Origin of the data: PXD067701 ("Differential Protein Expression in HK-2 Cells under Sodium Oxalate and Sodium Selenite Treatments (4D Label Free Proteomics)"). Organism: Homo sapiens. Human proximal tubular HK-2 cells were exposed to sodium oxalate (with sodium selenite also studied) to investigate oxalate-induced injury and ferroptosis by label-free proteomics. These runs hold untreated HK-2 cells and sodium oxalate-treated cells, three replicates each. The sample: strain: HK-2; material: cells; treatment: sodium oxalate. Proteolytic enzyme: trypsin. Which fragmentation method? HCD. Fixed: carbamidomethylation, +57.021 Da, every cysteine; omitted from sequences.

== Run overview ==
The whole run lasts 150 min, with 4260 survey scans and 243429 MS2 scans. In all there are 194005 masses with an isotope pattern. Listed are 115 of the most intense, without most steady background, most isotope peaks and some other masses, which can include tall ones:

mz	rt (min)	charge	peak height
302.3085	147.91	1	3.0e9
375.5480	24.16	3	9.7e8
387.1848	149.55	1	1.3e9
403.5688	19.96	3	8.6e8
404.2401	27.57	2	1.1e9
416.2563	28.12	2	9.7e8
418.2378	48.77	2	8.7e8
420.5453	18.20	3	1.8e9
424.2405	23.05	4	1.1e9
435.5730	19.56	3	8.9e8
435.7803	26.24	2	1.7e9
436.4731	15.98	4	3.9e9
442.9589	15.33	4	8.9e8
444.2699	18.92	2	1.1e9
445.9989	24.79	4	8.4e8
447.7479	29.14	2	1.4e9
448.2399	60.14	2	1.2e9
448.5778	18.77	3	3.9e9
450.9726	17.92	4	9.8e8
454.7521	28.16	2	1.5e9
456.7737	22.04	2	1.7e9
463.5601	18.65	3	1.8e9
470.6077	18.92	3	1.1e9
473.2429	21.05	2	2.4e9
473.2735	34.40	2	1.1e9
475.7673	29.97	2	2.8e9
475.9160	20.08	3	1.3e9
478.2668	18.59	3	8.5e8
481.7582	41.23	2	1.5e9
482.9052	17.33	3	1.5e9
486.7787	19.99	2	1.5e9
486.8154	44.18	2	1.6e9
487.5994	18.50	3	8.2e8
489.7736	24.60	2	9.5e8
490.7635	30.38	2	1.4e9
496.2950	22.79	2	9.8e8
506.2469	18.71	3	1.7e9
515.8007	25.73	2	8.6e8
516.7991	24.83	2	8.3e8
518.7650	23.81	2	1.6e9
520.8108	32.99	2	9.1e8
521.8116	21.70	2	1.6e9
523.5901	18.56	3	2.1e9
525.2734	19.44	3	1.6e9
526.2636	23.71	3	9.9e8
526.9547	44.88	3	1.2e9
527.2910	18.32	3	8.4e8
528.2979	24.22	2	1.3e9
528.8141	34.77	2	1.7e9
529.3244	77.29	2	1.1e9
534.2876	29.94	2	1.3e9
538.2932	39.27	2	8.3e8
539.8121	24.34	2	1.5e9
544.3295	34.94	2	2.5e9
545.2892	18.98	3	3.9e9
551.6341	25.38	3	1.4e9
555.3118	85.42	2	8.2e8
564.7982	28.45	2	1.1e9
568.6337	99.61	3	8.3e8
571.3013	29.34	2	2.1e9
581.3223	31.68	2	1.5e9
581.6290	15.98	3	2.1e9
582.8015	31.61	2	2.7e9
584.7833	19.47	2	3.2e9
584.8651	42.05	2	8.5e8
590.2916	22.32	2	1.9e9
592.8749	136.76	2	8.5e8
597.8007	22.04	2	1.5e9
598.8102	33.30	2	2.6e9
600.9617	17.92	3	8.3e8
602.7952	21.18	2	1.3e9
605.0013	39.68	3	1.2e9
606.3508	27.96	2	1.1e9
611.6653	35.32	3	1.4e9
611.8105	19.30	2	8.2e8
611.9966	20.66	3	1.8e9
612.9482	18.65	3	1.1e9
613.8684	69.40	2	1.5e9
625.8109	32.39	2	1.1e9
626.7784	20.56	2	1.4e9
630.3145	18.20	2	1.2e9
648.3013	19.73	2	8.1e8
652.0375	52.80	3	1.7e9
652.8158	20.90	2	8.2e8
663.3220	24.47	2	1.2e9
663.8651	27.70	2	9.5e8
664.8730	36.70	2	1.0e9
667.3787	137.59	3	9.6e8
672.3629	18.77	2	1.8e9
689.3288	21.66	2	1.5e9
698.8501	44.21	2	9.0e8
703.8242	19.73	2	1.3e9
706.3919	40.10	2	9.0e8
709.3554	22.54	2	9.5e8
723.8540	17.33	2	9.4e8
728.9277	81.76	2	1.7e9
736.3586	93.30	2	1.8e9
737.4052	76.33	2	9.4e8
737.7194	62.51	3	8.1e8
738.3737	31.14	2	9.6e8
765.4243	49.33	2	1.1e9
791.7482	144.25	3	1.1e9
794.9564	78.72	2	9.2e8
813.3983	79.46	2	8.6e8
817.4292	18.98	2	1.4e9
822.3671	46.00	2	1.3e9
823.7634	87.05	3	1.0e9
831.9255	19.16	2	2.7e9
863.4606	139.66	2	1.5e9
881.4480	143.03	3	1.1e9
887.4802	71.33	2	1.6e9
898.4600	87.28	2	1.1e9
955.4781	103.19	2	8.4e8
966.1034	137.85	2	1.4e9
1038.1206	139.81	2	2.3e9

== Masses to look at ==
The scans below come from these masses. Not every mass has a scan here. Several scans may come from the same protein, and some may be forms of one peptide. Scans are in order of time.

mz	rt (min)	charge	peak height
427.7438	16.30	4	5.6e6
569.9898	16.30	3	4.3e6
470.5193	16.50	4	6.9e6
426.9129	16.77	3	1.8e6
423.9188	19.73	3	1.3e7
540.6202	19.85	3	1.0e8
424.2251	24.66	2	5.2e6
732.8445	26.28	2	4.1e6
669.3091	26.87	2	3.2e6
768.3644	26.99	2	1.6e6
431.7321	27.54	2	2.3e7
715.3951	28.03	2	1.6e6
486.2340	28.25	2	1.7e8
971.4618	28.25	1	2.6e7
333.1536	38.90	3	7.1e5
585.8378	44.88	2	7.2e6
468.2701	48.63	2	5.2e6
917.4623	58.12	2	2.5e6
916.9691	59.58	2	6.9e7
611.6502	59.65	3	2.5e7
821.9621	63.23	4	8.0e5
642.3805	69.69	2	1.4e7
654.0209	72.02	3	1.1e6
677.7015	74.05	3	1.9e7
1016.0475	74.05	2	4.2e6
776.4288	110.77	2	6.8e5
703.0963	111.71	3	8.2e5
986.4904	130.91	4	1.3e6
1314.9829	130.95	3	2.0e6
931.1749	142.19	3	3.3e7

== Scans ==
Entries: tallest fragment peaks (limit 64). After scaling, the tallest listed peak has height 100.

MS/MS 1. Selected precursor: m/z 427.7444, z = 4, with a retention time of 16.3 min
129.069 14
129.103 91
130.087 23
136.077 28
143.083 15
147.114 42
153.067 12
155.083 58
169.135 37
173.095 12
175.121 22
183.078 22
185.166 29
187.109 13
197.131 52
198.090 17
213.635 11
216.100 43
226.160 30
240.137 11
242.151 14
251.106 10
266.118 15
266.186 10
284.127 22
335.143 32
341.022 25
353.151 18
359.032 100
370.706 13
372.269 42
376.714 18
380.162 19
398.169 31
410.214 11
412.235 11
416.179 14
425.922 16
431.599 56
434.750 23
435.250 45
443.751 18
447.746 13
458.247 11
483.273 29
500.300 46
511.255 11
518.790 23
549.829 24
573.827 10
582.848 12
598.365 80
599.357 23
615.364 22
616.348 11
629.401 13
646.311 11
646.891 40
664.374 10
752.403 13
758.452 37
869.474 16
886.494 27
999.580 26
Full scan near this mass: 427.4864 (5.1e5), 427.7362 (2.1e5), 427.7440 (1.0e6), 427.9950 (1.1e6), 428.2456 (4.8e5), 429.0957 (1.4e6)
Potential peptides:
- EATNPPVIQEEKPKK (0.99)
Source protein: Protein disulfide-isomerase A3 (PDIA3, P30101)
Fragment matches: 129.103 y1-H2O, 130.087 y1-NH3, 147.114 y1, 173.095 a2, 183.078 b2-H2O, 284.127 b3-H2O, 372.269 y3, 398.169 b4-H2O, 416.179 b4, 431.599 y11(3+), 434.750 y7-H2O(2+), 435.250 y7-NH3(2+), 443.751 y7(2+), 500.300 y8(2+), 549.829 y9(2+), 598.365 y10(2+), 629.401 y5, 646.891 y11(2+), 664.374 int. PPVIQE, 758.452 y6, 869.474 y7-NH3, 886.494 y7, 999.580 y8

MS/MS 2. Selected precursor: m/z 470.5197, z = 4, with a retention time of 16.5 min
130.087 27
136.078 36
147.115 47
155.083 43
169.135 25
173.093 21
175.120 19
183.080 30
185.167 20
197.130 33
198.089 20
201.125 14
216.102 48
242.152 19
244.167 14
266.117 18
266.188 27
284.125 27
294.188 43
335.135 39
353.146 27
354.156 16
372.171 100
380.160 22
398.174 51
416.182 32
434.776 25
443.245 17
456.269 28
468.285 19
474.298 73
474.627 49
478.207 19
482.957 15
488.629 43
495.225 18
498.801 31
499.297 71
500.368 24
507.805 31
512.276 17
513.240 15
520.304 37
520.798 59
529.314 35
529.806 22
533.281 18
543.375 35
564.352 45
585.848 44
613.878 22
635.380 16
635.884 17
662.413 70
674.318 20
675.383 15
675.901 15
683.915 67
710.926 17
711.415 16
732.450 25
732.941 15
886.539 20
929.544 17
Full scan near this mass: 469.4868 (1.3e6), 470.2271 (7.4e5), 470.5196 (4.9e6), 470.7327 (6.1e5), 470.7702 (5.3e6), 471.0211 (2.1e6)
Potential peptides:
- EATNPPVIQEEKPK(carb)KK (0.15)
- EATNPPVIQEEK(carb)PKKK (0.10)
- EATNPPVIQEEKPKK(carb)K (0.10)
The doubt is over which residue is modified.
Source protein: Protein disulfide-isomerase A3 (PDIA3, P30101), if the peptide is right
Fragment matches for the leading candidate: 130.087 y1-NH3, 147.115 y1, 173.093 a2, 183.080 b2-H2O, 284.125 b3-H2O, 398.174 b4-H2O, 416.182 b4, 456.269 y11(3+), 488.629 y12(3+), 495.225 b5-H2O, 513.240 b5, 520.304 y8-H2O(2+), 520.798 y8-NH3(2+), 529.314 y8(2+), 543.375 y4, 585.848 y9(2+), 635.380 y10(2+), 635.884 y10(2+) 13C, 675.383 y11-NH3(2+), 683.915 y11(2+), 732.450 y12(2+), 929.544 y7

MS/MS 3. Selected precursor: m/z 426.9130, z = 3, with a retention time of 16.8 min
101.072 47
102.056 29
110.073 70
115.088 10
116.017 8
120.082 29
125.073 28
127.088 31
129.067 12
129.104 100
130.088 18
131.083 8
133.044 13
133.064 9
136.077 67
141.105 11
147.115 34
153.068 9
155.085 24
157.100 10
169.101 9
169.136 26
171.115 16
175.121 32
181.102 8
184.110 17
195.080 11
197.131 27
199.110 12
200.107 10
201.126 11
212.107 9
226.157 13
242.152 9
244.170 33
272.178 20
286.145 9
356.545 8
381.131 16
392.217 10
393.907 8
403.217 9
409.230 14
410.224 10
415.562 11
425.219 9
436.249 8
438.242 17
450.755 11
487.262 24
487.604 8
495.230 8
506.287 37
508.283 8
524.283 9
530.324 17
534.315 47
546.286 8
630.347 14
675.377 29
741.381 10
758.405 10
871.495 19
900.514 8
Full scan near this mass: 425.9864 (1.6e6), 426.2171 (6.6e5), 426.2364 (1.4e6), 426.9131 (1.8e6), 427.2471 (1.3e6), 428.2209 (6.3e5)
Potential peptides:
- NPPVIQEEKPK (0.99)
Source protein: Protein disulfide-isomerase A3 (PDIA3, P30101)
Fragment matches: 101.072 imm Q, 102.056 imm E, 129.104 y1-H2O, 130.088 y1-NH3, 147.115 y1, 184.110 a2, 195.080 b2-NH3, 212.107 b2, 226.157 y2-H2O, 242.152 y4-H2O(2+), 244.170 y2, 356.545 y9(3+), 436.249 y7(2+), 534.315 y9(2+), 630.347 y5, 741.381 y6-NH3, 758.405 y6, 871.495 y7

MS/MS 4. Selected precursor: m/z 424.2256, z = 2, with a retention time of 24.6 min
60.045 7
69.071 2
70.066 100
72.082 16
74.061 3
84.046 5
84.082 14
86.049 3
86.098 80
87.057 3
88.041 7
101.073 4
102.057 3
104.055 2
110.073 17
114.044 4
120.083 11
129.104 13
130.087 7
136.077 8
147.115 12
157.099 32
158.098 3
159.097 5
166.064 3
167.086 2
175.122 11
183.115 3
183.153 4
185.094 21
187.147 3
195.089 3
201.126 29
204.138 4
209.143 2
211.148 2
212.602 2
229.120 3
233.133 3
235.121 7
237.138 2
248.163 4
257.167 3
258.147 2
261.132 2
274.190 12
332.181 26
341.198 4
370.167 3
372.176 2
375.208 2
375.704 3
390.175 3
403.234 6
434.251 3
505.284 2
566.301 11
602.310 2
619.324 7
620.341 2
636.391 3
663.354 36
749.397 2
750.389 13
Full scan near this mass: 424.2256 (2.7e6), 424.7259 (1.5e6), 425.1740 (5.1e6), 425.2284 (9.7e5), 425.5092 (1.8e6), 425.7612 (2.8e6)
Potential peptides:
- PSPYEVR (0.99)
Source protein: Protein disulfide-isomerase A3 (PDIA3, P30101)
Fragment matches: 60.045 imm S, 70.066 imm P, 72.082 imm V, 84.046 imm E-H2O, 102.057 imm E, 136.077 imm Y, 157.099 a2, 167.086 b2-H2O, 175.122 y1, 185.094 b2, 201.126 int. EV-CO, 229.120 int. EV, 257.167 y2-NH3, 274.190 y2, 332.181 y5(2+), 403.234 y3, 566.301 y4, 663.354 y5, 750.389 y6

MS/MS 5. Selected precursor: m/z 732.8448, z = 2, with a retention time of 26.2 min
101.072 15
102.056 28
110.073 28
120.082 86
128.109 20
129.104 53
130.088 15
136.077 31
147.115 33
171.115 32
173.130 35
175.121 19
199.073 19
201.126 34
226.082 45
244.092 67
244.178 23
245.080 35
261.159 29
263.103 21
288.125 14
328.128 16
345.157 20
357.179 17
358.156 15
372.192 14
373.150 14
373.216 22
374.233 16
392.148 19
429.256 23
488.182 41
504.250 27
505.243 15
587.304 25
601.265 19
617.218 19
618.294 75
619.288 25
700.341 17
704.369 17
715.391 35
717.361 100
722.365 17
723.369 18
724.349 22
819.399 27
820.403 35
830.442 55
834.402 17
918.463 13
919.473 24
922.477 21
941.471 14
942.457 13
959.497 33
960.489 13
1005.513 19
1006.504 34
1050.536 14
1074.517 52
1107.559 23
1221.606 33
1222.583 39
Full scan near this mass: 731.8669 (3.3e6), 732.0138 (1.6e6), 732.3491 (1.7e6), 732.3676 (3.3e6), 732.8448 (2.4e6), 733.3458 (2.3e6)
Potential peptides:
- ENFDEIVNNENK (0.99)
Source protein: Protein disulfide-isomerase A3 (PDIA3, P30101)
Fragment matches: 102.056 a1, 120.082 imm F, 129.104 y1-H2O, 130.088 y1-NH3, 147.115 y1, 226.082 b2-H2O, 244.092 b2, 245.080 int. DE, 261.159 y2, 372.192 y3-H2O, 373.150 b3-H2O, 392.148 int. FDE, 488.182 b4-H2O, 504.250 y4, 601.265 y5-NH3, 617.218 b5-H2O, 618.294 y5, 700.341 y6-NH3, 717.361 y6, 830.442 y7, 941.471 y8-H2O, 942.457 y8-NH3, 959.497 y8, 1074.517 y9, 1221.606 y10

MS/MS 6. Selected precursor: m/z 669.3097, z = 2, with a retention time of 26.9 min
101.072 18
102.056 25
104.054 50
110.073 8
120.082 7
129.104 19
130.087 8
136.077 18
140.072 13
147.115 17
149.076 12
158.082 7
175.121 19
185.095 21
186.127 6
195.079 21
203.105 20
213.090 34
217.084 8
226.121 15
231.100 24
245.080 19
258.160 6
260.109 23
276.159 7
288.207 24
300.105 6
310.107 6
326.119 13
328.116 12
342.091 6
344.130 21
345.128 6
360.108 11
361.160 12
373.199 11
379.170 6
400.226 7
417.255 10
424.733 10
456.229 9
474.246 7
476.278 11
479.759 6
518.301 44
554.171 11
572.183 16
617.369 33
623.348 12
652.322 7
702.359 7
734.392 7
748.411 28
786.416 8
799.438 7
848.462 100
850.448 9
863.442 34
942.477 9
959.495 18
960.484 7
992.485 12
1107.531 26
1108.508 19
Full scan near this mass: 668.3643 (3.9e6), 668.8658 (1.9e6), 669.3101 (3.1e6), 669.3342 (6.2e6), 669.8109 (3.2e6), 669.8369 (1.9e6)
Potential peptides:
- ETDEDMVTEIR (0.99)
Source protein: Splicing factor 3B subunit 3 (SF3B3, Q15393)
Fragment matches: 102.056 a1, 104.054 imm M, 175.121 y1, 203.105 a2, 213.090 b2-H2O, 231.100 b2, 288.207 y2, 328.116 b3-H2O, 360.108 int. DED, 400.226 y3-NH3, 417.255 y3, 518.301 y4, 617.369 y5, 748.411 y6, 863.442 y7, 992.485 y8

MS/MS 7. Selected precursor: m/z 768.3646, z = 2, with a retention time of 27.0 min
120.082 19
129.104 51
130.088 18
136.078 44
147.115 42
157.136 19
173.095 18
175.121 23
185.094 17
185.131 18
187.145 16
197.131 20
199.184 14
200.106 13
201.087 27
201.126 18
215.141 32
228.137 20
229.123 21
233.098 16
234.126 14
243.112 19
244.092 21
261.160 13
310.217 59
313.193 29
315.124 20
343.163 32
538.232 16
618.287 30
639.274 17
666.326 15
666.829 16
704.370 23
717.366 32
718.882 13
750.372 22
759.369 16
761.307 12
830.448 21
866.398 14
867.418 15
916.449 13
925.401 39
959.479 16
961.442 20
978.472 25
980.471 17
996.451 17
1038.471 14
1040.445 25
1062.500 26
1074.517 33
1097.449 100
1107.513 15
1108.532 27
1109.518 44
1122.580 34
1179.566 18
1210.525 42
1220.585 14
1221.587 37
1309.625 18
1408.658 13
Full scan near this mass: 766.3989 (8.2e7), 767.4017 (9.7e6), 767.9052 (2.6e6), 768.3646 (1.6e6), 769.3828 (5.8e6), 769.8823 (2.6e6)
Against scan 5, the neutral mass is about 71.04 Da heavier. The peaks in common include scan 5's y1, y2, y5, y6, y7, y8, y9 and y10.
Potential peptides:
- AENFDEIVNNENK (0.99)
Source protein: Protein disulfide-isomerase A3 (PDIA3, P30101)
Fragment matches: 120.082 imm F, 129.104 y1-H2O, 130.088 y1-NH3, 147.115 y1, 173.095 a2, 201.087 b2, 261.160 y2, 618.287 y5, 717.366 y6, 759.369 p-H2O(2+), 830.448 y7, 959.479 y8, 1074.517 y9, 1221.587 y10

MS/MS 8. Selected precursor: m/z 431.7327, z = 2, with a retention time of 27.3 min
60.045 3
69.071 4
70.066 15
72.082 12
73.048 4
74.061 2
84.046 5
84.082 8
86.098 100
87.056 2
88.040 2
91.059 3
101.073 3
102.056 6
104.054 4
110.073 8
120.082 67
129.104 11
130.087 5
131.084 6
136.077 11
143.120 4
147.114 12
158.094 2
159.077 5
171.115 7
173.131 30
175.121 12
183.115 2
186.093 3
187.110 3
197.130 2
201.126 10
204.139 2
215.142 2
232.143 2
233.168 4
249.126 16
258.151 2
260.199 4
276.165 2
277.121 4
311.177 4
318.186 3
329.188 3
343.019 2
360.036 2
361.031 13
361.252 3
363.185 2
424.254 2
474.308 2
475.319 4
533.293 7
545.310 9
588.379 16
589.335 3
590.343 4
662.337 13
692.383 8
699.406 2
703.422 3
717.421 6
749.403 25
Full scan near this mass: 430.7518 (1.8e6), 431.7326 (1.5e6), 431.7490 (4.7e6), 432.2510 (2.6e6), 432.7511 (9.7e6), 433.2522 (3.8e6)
Potential peptides:
- SIEGLMGR (0.65)
Source protein: Nuclear receptor corepressor 2 (NCOR2, Q9Y618), if the peptide is right
Fragment matches: 60.045 a1, 84.046 imm E-H2O, 86.098 imm L/I, 102.056 imm E, 104.054 imm M, 158.094 y1-NH3, 173.131 a2, 175.121 y1, 183.115 b2-H2O, 201.126 b2, 232.143 y2, 363.185 y3, 533.293 y5, 662.337 y6

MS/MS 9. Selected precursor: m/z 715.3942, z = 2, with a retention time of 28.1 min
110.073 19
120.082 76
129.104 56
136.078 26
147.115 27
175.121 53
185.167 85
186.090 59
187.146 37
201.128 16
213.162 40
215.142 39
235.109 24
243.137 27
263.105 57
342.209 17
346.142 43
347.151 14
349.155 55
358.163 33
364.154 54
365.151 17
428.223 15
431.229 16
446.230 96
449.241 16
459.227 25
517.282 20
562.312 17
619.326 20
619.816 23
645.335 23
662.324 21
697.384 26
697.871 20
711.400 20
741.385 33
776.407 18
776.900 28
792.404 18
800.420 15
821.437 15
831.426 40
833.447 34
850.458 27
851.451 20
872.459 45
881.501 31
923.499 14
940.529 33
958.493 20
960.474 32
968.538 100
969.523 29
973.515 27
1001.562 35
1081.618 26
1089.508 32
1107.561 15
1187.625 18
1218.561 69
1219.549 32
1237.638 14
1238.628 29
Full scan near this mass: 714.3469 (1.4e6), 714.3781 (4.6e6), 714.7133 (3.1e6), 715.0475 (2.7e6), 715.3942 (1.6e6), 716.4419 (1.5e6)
Potential peptides:
- ANYISGIQTIGHR (0.99)
Source protein: Splicing factor 3B subunit 3 (SF3B3, Q15393)
Fragment matches: 110.073 imm H, 136.078 imm Y, 175.121 y1, 186.090 b2, 349.155 b3, 619.326 b12-H2O(2+), 619.816 b12-NH3(2+), 711.400 y6, 881.501 y8, 968.538 y9, 1081.618 y10, 1237.638 b12-H2O, 1238.628 b12-NH3

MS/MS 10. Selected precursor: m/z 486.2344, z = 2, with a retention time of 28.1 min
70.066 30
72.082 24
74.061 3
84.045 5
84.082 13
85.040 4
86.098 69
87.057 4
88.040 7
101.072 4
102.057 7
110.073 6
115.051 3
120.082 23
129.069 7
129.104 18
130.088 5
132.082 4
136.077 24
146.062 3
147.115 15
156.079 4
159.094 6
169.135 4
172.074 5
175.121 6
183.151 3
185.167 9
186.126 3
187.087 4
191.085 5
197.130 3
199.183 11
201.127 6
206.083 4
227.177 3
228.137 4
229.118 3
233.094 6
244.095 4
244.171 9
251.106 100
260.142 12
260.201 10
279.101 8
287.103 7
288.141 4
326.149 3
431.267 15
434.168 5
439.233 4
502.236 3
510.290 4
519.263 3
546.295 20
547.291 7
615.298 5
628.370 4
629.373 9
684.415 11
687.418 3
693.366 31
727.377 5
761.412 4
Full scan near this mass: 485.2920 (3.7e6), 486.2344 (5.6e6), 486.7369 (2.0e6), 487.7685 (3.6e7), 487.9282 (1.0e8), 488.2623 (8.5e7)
Potential peptides:
- DYFDGNLK (0.98)
Source protein: Protein disulfide-isomerase A3 (PDIA3, P30101)
Fragment matches: 84.082 imm K-NH3, 86.098 imm L/I, 87.057 imm N, 88.040 a1, 120.082 imm F, 129.104 y1-H2O, 130.088 y1-NH3, 136.077 imm Y, 147.115 y1, 172.074 int. GN, 228.137 int. NL, 251.106 a2, 260.201 y2, 279.101 b2, 287.103 int. DGN, 431.267 y4, 546.295 y5, 693.366 y6

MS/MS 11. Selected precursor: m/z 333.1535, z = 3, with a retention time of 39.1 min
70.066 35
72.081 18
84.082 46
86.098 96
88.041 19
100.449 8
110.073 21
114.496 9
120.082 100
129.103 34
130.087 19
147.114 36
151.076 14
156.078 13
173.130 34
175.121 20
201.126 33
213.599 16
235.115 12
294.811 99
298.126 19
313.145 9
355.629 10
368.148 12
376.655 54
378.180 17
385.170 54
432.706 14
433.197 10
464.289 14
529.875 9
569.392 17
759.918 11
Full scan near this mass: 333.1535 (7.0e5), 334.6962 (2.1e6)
Potential peptides: no confident match

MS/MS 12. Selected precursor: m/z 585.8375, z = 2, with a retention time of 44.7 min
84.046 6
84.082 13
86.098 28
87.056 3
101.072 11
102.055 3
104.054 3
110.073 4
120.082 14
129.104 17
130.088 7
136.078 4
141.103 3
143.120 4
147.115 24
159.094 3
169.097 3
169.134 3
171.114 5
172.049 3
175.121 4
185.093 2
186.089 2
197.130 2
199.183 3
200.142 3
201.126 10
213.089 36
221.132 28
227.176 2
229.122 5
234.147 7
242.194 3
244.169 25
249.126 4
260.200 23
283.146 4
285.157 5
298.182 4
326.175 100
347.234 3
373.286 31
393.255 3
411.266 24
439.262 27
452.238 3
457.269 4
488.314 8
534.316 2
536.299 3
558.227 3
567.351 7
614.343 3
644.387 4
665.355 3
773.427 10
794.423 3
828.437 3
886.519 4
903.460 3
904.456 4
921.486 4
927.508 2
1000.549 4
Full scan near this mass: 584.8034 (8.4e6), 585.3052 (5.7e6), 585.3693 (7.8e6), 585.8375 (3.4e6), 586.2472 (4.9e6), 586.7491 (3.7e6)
Potential peptides:
- VPGQFLAVDPK (0.20)
- GLNIIEQQQK (0.05)
Another sequence also explains some of the peaks.
Source protein: Splicing factor 3B subunit 3 (SF3B3, Q15393), if the peptide is right
Fragment matches for the leading candidate: 84.046 imm Q-NH3, 84.082 imm K-NH3, 86.098 imm L/I, 101.072 imm Q, 120.082 imm F, 129.104 y1-H2O, 130.088 y1-NH3, 147.115 y1, 169.134 a2, 197.130 b2, 244.169 y2, 536.299 y10(2+), 927.508 b9

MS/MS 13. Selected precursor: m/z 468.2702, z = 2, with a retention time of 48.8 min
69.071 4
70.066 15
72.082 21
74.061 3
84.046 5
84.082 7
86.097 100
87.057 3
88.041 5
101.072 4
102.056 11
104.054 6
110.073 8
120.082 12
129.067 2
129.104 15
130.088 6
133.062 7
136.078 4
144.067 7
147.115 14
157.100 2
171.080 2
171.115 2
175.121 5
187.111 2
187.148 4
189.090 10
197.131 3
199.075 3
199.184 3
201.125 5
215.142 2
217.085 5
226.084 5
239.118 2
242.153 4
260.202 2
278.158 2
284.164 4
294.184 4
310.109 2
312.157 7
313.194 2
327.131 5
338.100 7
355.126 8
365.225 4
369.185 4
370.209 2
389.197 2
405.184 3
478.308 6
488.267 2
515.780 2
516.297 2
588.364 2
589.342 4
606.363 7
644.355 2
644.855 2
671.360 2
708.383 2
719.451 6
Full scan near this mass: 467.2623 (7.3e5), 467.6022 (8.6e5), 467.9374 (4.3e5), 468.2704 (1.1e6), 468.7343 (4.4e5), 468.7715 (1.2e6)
Potential peptides:
- DTIQLAFK (0.99)
Source protein: Lysophosphatidylcholine acyltransferase 1 (LPCAT1, Q8NF37)
Fragment matches: 74.061 imm T, 84.046 imm Q-NH3, 84.082 imm K-NH3, 86.097 imm L/I, 88.041 a1, 101.072 imm Q, 120.082 imm F, 129.104 y1-H2O, 130.088 y1-NH3, 147.115 y1, 187.148 int. TI-CO, 189.090 a2, 197.131 int. TI-H2O, 199.075 b2-H2O, 215.142 int. TI, 217.085 b2, 242.153 int. IQ, 294.184 y2, 312.157 b3-H2O, 365.225 y3, 478.308 y4, 589.342 y5-NH3, 606.363 y5, 719.451 y6

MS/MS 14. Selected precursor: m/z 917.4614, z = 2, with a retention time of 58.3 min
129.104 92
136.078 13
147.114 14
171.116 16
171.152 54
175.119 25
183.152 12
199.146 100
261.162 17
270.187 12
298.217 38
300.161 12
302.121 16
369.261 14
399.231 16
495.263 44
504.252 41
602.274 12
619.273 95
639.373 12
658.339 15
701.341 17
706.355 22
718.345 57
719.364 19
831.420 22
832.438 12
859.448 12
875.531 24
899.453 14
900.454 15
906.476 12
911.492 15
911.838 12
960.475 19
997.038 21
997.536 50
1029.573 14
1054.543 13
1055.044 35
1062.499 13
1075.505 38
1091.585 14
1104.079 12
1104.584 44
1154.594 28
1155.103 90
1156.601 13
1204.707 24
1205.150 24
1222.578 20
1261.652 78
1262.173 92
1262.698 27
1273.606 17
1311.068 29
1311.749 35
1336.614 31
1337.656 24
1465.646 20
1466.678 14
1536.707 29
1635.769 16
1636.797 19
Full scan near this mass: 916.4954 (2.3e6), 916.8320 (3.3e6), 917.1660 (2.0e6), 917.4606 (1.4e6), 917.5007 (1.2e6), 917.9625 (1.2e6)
Relative to scan 5, the neutral mass is about 369.23 Da heavier. Shared peaks include that scan's y1, y2 and y4.
Potential peptides:
- VVVAENFDEIVN(deam)NENK (0.95)
Source protein: Protein disulfide-isomerase A3 (PDIA3, P30101)
Fragment matches: 129.104 y1-H2O, 147.114 y1, 171.152 a2, 199.146 b2, 261.162 y2, 270.187 int. VVA, 298.217 b3, 300.161 int. VAE, 369.261 b4, 399.231 int. VVAE, 504.252 y4, 619.273 y5, 718.345 y6, 831.420 y7, 960.475 y8, 1075.505 y9, 1222.578 y10, 1336.614 y11, 1465.646 y12, 1536.707 y13, 1635.769 y14

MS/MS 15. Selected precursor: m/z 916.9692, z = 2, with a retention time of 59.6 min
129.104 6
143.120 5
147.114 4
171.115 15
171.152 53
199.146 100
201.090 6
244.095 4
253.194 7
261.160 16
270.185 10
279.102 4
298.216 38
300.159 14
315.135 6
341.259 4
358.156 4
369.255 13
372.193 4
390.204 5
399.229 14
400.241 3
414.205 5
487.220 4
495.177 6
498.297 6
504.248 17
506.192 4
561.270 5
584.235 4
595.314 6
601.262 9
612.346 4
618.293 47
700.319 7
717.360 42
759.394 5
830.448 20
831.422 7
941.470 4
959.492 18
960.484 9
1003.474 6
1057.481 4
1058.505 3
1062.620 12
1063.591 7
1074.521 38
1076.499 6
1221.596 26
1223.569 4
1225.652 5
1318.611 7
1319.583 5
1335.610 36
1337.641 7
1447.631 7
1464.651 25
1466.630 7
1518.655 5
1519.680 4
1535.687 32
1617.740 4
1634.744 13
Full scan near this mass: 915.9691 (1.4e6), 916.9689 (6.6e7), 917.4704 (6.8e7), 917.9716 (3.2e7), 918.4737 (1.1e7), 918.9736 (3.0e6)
Compared with scan 14, this peptide measures about 0.98 Da lighter. The peaks in common include that scan's b2, b3, b4, y1, y2 and y4. Moved by the same mass: that scan's y5 to 618.293, y6 to 717.360, y7 to 830.448, y8 to 959.492, y9 to 1074.521.
Potential peptides:
- VVVAENFDEIVNNENK (0.99)
Source protein: Protein disulfide-isomerase A3 (PDIA3, P30101)
Fragment matches: 129.104 y1-H2O, 143.120 int. VA-CO, 147.114 y1, 171.115 int. VA, 171.152 a2, 199.146 b2, 201.090 int. AE, 244.095 int. EN, 261.160 y2, 270.185 int. VVA, 298.216 b3, 300.159 int. VAE, 315.135 int. AEN, 341.259 a4, 369.255 b4, 372.193 y3-H2O, 390.204 y3, 399.229 int. VVAE, 414.205 int. VAEN, 487.220 y4-NH3, 498.297 b5, 504.248 y4, 506.192 int. ENFD, 595.314 b6-NH3, 601.262 y5-NH3, 612.346 b6, 618.293 y5, 717.360 y6, 830.448 y7, 941.470 y8-H2O, 959.492 y8, 1003.474 b9, 1057.481 y9-NH3, 1074.521 y9, 1221.596 y10, 1318.611 y11-NH3, 1447.631 y12-NH3, 1617.740 y14-NH3

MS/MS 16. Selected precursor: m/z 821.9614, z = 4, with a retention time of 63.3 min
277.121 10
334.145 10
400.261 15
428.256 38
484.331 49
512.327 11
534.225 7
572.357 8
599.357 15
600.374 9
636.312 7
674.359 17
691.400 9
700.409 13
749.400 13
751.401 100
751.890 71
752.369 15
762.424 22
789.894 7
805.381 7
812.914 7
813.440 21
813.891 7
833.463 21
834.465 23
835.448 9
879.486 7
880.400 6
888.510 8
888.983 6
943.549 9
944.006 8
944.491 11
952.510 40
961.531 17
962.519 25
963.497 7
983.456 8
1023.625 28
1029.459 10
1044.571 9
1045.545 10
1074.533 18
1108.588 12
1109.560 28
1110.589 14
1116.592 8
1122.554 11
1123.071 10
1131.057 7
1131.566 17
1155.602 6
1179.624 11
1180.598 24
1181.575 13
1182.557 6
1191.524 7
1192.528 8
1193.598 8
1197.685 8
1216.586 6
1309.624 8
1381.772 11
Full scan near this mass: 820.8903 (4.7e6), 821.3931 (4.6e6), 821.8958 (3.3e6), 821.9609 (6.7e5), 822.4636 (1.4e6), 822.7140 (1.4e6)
Potential peptides:
- LGGEAAHLPHLRPLPESQPSSSPLLQTAPGVK (0.60)
Source protein: Nuclear receptor corepressor 2 (NCOR2, Q9Y618), if the peptide is right
Fragment matches: 400.261 y4, 599.357 y12(2+), 636.312 b7, 691.400 y14(2+), 700.409 y7, 749.400 b8, 879.486 b17-H2O(2+), 944.006 b18-NH3(2+), 952.510 b18(2+), 962.519 b28(3+), 1023.625 y10, 1044.571 b20(2+), 1123.071 b22-NH3(2+), 1131.566 b22(2+), 1197.685 y12, 1381.772 y14

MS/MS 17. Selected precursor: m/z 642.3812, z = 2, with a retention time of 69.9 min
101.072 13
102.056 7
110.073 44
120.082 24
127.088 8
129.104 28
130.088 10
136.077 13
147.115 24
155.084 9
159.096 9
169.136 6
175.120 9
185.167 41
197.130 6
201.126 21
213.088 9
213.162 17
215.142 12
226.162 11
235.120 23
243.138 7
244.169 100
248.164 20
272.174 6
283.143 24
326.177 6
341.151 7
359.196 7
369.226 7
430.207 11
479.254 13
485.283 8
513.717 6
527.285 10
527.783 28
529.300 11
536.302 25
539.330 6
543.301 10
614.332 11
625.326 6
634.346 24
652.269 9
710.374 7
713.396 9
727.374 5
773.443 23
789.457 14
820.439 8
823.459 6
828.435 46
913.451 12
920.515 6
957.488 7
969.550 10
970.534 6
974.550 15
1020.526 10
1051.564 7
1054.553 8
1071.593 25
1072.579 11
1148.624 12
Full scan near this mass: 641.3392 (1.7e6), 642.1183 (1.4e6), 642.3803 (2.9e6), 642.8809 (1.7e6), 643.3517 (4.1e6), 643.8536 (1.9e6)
Potential peptides:
- IVPGQFLAVDPK (0.99)
Source protein: Splicing factor 3B subunit 3 (SF3B3, Q15393)
Fragment matches: 101.072 imm Q, 120.082 imm F, 129.104 y1-H2O, 130.088 y1-NH3, 147.115 y1, 185.167 a2, 213.162 b2, 244.169 y2, 283.143 int. PGQ, 359.196 y3, 479.254 y9-NH3(2+), 527.783 y10-NH3(2+), 529.300 y5, 536.302 y10(2+), 543.301 int. PGQFL, 614.332 int. PGQFLA, 789.457 y7, 974.550 y9, 1071.593 y10

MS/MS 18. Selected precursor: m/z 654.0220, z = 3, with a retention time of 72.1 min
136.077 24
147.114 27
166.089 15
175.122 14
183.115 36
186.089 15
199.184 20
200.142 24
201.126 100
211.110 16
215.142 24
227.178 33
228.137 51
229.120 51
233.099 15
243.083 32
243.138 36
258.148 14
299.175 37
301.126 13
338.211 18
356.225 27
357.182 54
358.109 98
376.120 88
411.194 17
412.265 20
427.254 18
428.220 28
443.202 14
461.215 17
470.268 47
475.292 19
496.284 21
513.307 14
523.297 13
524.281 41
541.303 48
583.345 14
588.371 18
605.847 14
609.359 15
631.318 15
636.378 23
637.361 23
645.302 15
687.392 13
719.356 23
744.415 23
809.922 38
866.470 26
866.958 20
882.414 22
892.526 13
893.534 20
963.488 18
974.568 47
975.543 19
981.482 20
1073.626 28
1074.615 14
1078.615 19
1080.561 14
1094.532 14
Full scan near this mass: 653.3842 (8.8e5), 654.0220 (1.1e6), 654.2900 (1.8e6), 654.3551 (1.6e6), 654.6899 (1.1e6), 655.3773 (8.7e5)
Potential peptides:
- EVIMNYHVGETVLSLQK (0.99)
Source protein: Splicing factor 3B subunit 3 (SF3B3, Q15393)
Fragment matches: 136.077 imm Y, 147.114 y1, 201.126 a2, 211.110 b2-H2O, 229.120 b2, 258.148 y2-NH3, 475.292 y4, 588.371 y5, 605.847 y11(2+), 687.392 y12(2+), 744.415 y13(2+), 809.922 y14(2+), 866.470 y15(2+), 974.568 y9, 1073.626 y10

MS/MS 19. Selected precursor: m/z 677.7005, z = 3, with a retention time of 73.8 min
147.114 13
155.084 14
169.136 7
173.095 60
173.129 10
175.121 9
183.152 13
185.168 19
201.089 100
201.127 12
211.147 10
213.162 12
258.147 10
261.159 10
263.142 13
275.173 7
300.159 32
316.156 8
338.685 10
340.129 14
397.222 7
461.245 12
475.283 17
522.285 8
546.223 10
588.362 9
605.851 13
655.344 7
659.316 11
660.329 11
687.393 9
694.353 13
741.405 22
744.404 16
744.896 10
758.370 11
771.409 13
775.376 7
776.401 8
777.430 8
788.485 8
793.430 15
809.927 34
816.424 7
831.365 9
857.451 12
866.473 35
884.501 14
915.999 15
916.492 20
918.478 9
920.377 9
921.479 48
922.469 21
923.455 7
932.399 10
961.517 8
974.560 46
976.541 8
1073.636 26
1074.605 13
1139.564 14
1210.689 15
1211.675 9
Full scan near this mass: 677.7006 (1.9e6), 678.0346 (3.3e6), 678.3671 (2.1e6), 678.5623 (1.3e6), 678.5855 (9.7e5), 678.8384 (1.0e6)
Compared with scan 18, this peptide measures about 71.04 Da heavier. The peaks in common include that scan's y5, y9, y10, y11(2+), y12(2+), y13(2+), y14(2+) and y15(2+). Moved by the same mass: that scan's b2 to 300.159 (b3 here).
Potential peptides:
- AEVIMNYHVGETVLSLQK (0.99)
Source protein: Splicing factor 3B subunit 3 (SF3B3, Q15393)
Fragment matches: 147.114 y1, 173.095 a2, 173.129 int. TV-CO, 185.168 int. VI-CO, 201.089 b2, 201.127 int. TV, 213.162 int. VI, 258.147 y2-NH3, 275.173 y2, 300.159 b3, 475.283 y4, 588.362 y5, 605.851 y11(2+), 687.393 y12(2+), 744.404 y13(2+), 788.485 y7, 809.927 y14(2+), 857.451 y15-H2O(2+), 866.473 y15(2+), 915.999 y16(2+), 974.560 y9, 1073.636 y10, 1210.689 y11

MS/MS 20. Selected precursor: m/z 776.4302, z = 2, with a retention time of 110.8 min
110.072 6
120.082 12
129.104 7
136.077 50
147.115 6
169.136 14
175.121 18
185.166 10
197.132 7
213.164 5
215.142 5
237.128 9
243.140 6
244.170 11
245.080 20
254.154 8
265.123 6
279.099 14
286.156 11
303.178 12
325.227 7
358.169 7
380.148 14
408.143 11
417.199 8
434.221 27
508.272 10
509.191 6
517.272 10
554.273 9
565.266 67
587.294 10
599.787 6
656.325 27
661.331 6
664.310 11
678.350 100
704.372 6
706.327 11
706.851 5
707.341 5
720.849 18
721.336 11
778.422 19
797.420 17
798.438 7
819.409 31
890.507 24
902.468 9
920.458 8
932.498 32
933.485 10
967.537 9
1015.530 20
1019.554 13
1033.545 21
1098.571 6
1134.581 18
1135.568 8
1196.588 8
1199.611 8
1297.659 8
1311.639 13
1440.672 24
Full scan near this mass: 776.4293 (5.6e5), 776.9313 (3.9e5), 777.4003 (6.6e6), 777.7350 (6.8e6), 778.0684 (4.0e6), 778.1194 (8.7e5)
Potential peptides:
- VGPVTMGLPLPMDPK (0.90)
Source protein: Nuclear receptor corepressor 2 (NCOR2, Q9Y618)
Fragment matches: 129.104 a2, 147.115 y1, 244.170 y2, 254.154 b3, 587.294 y5, 797.420 y7, 967.537 y9, 1098.571 y10, 1199.611 y11

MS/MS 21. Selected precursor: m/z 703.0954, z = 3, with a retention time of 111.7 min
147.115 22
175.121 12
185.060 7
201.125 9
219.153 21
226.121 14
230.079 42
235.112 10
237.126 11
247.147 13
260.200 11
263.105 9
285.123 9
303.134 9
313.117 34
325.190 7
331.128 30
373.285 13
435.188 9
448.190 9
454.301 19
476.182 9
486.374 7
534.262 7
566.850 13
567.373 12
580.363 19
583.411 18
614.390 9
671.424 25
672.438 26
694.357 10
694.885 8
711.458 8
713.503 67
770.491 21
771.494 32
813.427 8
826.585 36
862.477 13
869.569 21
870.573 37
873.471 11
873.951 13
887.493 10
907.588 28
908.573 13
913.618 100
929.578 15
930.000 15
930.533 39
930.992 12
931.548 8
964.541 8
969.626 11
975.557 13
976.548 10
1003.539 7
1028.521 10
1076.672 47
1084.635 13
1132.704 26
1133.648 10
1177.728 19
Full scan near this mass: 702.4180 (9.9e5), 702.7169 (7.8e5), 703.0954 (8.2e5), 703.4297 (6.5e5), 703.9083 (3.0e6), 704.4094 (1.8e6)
Potential peptides:
- ITFKPGAFIPGAPVQPVVLR (0.30)
Source protein: Lysophosphatidylcholine acyltransferase 1 (LPCAT1, Q8NF37), if the peptide is right
Fragment matches: 175.121 y1, 454.301 y8(2+), 566.850 y11(2+), 711.458 y6, 862.477 b8, 907.588 y8, 975.557 b9, 1132.704 y11

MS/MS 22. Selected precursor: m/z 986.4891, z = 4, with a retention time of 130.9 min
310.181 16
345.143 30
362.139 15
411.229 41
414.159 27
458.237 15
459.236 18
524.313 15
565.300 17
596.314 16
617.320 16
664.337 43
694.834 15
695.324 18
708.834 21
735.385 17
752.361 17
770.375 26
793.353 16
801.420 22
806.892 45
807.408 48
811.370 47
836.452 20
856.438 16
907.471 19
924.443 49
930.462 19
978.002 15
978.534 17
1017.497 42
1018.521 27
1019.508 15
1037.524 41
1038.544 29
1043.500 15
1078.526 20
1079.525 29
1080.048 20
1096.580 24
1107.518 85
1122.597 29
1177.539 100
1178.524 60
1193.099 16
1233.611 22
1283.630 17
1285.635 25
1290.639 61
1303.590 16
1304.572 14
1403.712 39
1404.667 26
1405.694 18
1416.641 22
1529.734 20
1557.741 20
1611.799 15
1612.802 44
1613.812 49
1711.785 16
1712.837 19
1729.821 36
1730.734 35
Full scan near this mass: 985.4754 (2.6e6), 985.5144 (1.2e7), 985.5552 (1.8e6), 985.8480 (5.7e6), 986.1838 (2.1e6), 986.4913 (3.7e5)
Potential peptides:
- YSEPLEEHGNFLITVPGGSDGPSGVLICSENYITYK (0.90)
Source protein: Splicing factor 3B subunit 3 (SF3B3, Q15393)
Fragment matches: 310.181 y2, 362.139 b3-H2O, 411.229 y3, 524.313 y4, 708.834 b12(2+), 801.420 y6, 806.892 b14-H2O(2+), 856.438 b15-H2O(2+), 930.462 y7, 1017.497 y8, 1107.518 y21(2+), 1177.539 y9, 1290.639 y10, 1303.590 b11, 1403.712 y11, 1416.641 b12, 1529.734 b13, 1612.802 y30(2+), 1712.837 b15-NH3, 1729.821 b15

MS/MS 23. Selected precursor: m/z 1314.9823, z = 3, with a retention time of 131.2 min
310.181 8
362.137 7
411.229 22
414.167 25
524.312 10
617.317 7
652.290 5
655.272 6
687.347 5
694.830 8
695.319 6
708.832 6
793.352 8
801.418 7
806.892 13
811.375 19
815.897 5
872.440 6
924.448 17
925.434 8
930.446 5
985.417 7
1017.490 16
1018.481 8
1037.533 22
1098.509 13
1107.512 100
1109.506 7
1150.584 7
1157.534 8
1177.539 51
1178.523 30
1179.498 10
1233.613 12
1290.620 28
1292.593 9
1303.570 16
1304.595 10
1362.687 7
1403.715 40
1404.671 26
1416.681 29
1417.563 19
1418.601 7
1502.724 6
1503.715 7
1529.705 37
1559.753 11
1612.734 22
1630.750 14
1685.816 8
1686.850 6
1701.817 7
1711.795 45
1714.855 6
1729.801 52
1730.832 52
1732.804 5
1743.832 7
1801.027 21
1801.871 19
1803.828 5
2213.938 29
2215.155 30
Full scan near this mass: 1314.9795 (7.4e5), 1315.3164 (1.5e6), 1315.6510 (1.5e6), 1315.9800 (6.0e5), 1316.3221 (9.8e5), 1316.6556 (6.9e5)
Same neutral mass as scan 22, at another charge and at about the same time. The peaks in common include that scan's y4, y6, y7, y8, y9, y10, y11 and y21(2+).
Potential peptides:
- YSEPLEEHGNFLITVPGGSDGPSGVLICSENYITYK (0.90)
Source protein: Splicing factor 3B subunit 3 (SF3B3, Q15393)
Fragment matches: 310.181 y2, 362.137 b3-H2O, 411.229 y3, 414.167 int. PGGSD, 524.312 y4, 652.290 b11(2+), 708.832 b12(2+), 801.418 y6, 806.892 b14-H2O(2+), 815.897 b14(2+), 872.440 y15(2+), 930.446 y7, 985.417 b8, 1017.490 y8, 1098.509 y21-H2O(2+), 1107.512 y21(2+), 1177.539 y9, 1290.620 y10, 1303.570 b11, 1403.715 y11, 1416.681 b12, 1529.705 b13, 1559.753 y13, 1612.734 b14-H2O, 1630.750 b14, 1701.817 b32-NH3(2+), 1743.832 y15

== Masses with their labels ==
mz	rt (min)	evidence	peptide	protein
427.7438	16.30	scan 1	EATNPPVIQEEKPKK	PDIA3
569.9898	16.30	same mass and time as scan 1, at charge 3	EATNPPVIQEEKPKK	PDIA3
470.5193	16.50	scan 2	EATNPPVIQEEKPK(carb)KK (only a guess)	PDIA3, if the peptide is right
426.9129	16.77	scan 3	NPPVIQEEKPK	PDIA3
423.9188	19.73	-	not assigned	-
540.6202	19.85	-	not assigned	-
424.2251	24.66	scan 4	PSPYEVR	PDIA3
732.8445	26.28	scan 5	ENFDEIVNNENK	PDIA3
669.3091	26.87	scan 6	ETDEDMVTEIR	SF3B3
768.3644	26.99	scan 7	AENFDEIVNNENK	PDIA3
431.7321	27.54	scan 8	SIEGLMGR (uncertain)	NCOR2, if the peptide is right
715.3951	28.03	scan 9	ANYISGIQTIGHR	SF3B3
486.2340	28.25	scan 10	DYFDGNLK	PDIA3
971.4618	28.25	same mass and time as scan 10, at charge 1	DYFDGNLK	PDIA3
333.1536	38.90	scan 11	not assigned	-
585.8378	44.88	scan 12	VPGQFLAVDPK (only a guess)	SF3B3, if the peptide is right
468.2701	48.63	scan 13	DTIQLAFK	LPCAT1
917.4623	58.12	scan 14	VVVAENFDEIVN(deam)NENK	PDIA3
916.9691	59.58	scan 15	VVVAENFDEIVNNENK	PDIA3
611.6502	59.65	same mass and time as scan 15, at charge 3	VVVAENFDEIVNNENK	PDIA3
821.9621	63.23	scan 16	LGGEAAHLPHLRPLPESQPSSSPLLQTAPGVK (uncertain)	NCOR2, if the peptide is right
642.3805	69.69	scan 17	IVPGQFLAVDPK	SF3B3
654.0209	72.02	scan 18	EVIMNYHVGETVLSLQK	SF3B3
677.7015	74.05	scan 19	AEVIMNYHVGETVLSLQK	SF3B3
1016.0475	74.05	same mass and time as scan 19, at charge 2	AEVIMNYHVGETVLSLQK	SF3B3
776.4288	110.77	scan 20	VGPVTMGLPLPMDPK	NCOR2
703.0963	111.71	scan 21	ITFKPGAFIPGAPVQPVVLR (only a guess)	LPCAT1, if the peptide is right
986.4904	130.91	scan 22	YSEPLEEHGNFLITVPGGSDGPSGVLICSENYITYK	SF3B3
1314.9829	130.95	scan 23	YSEPLEEHGNFLITVPGGSDGPSGVLICSENYITYK	SF3B3
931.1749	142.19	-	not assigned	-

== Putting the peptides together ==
- Scans 1, 3, 4, 5, 7, 10, 14 and 15: 7 peptides of Protein disulfide-isomerase A3 (PDIA3, P30101). These scans cover residues 355-362, 380-395, 442-448 and 483-497 of its 505 residues. Scan 2 may belong here too.
- Scans 6, 9, 17, 18, 19, 22 and 23: 6 peptides of Splicing factor 3B subunit 3 (SF3B3, Q15393). These scans cover residues 115-126, 224-259, 316-326, 987-999 and 1089-1106 of its 1217 residues. Scan 12 may belong here too.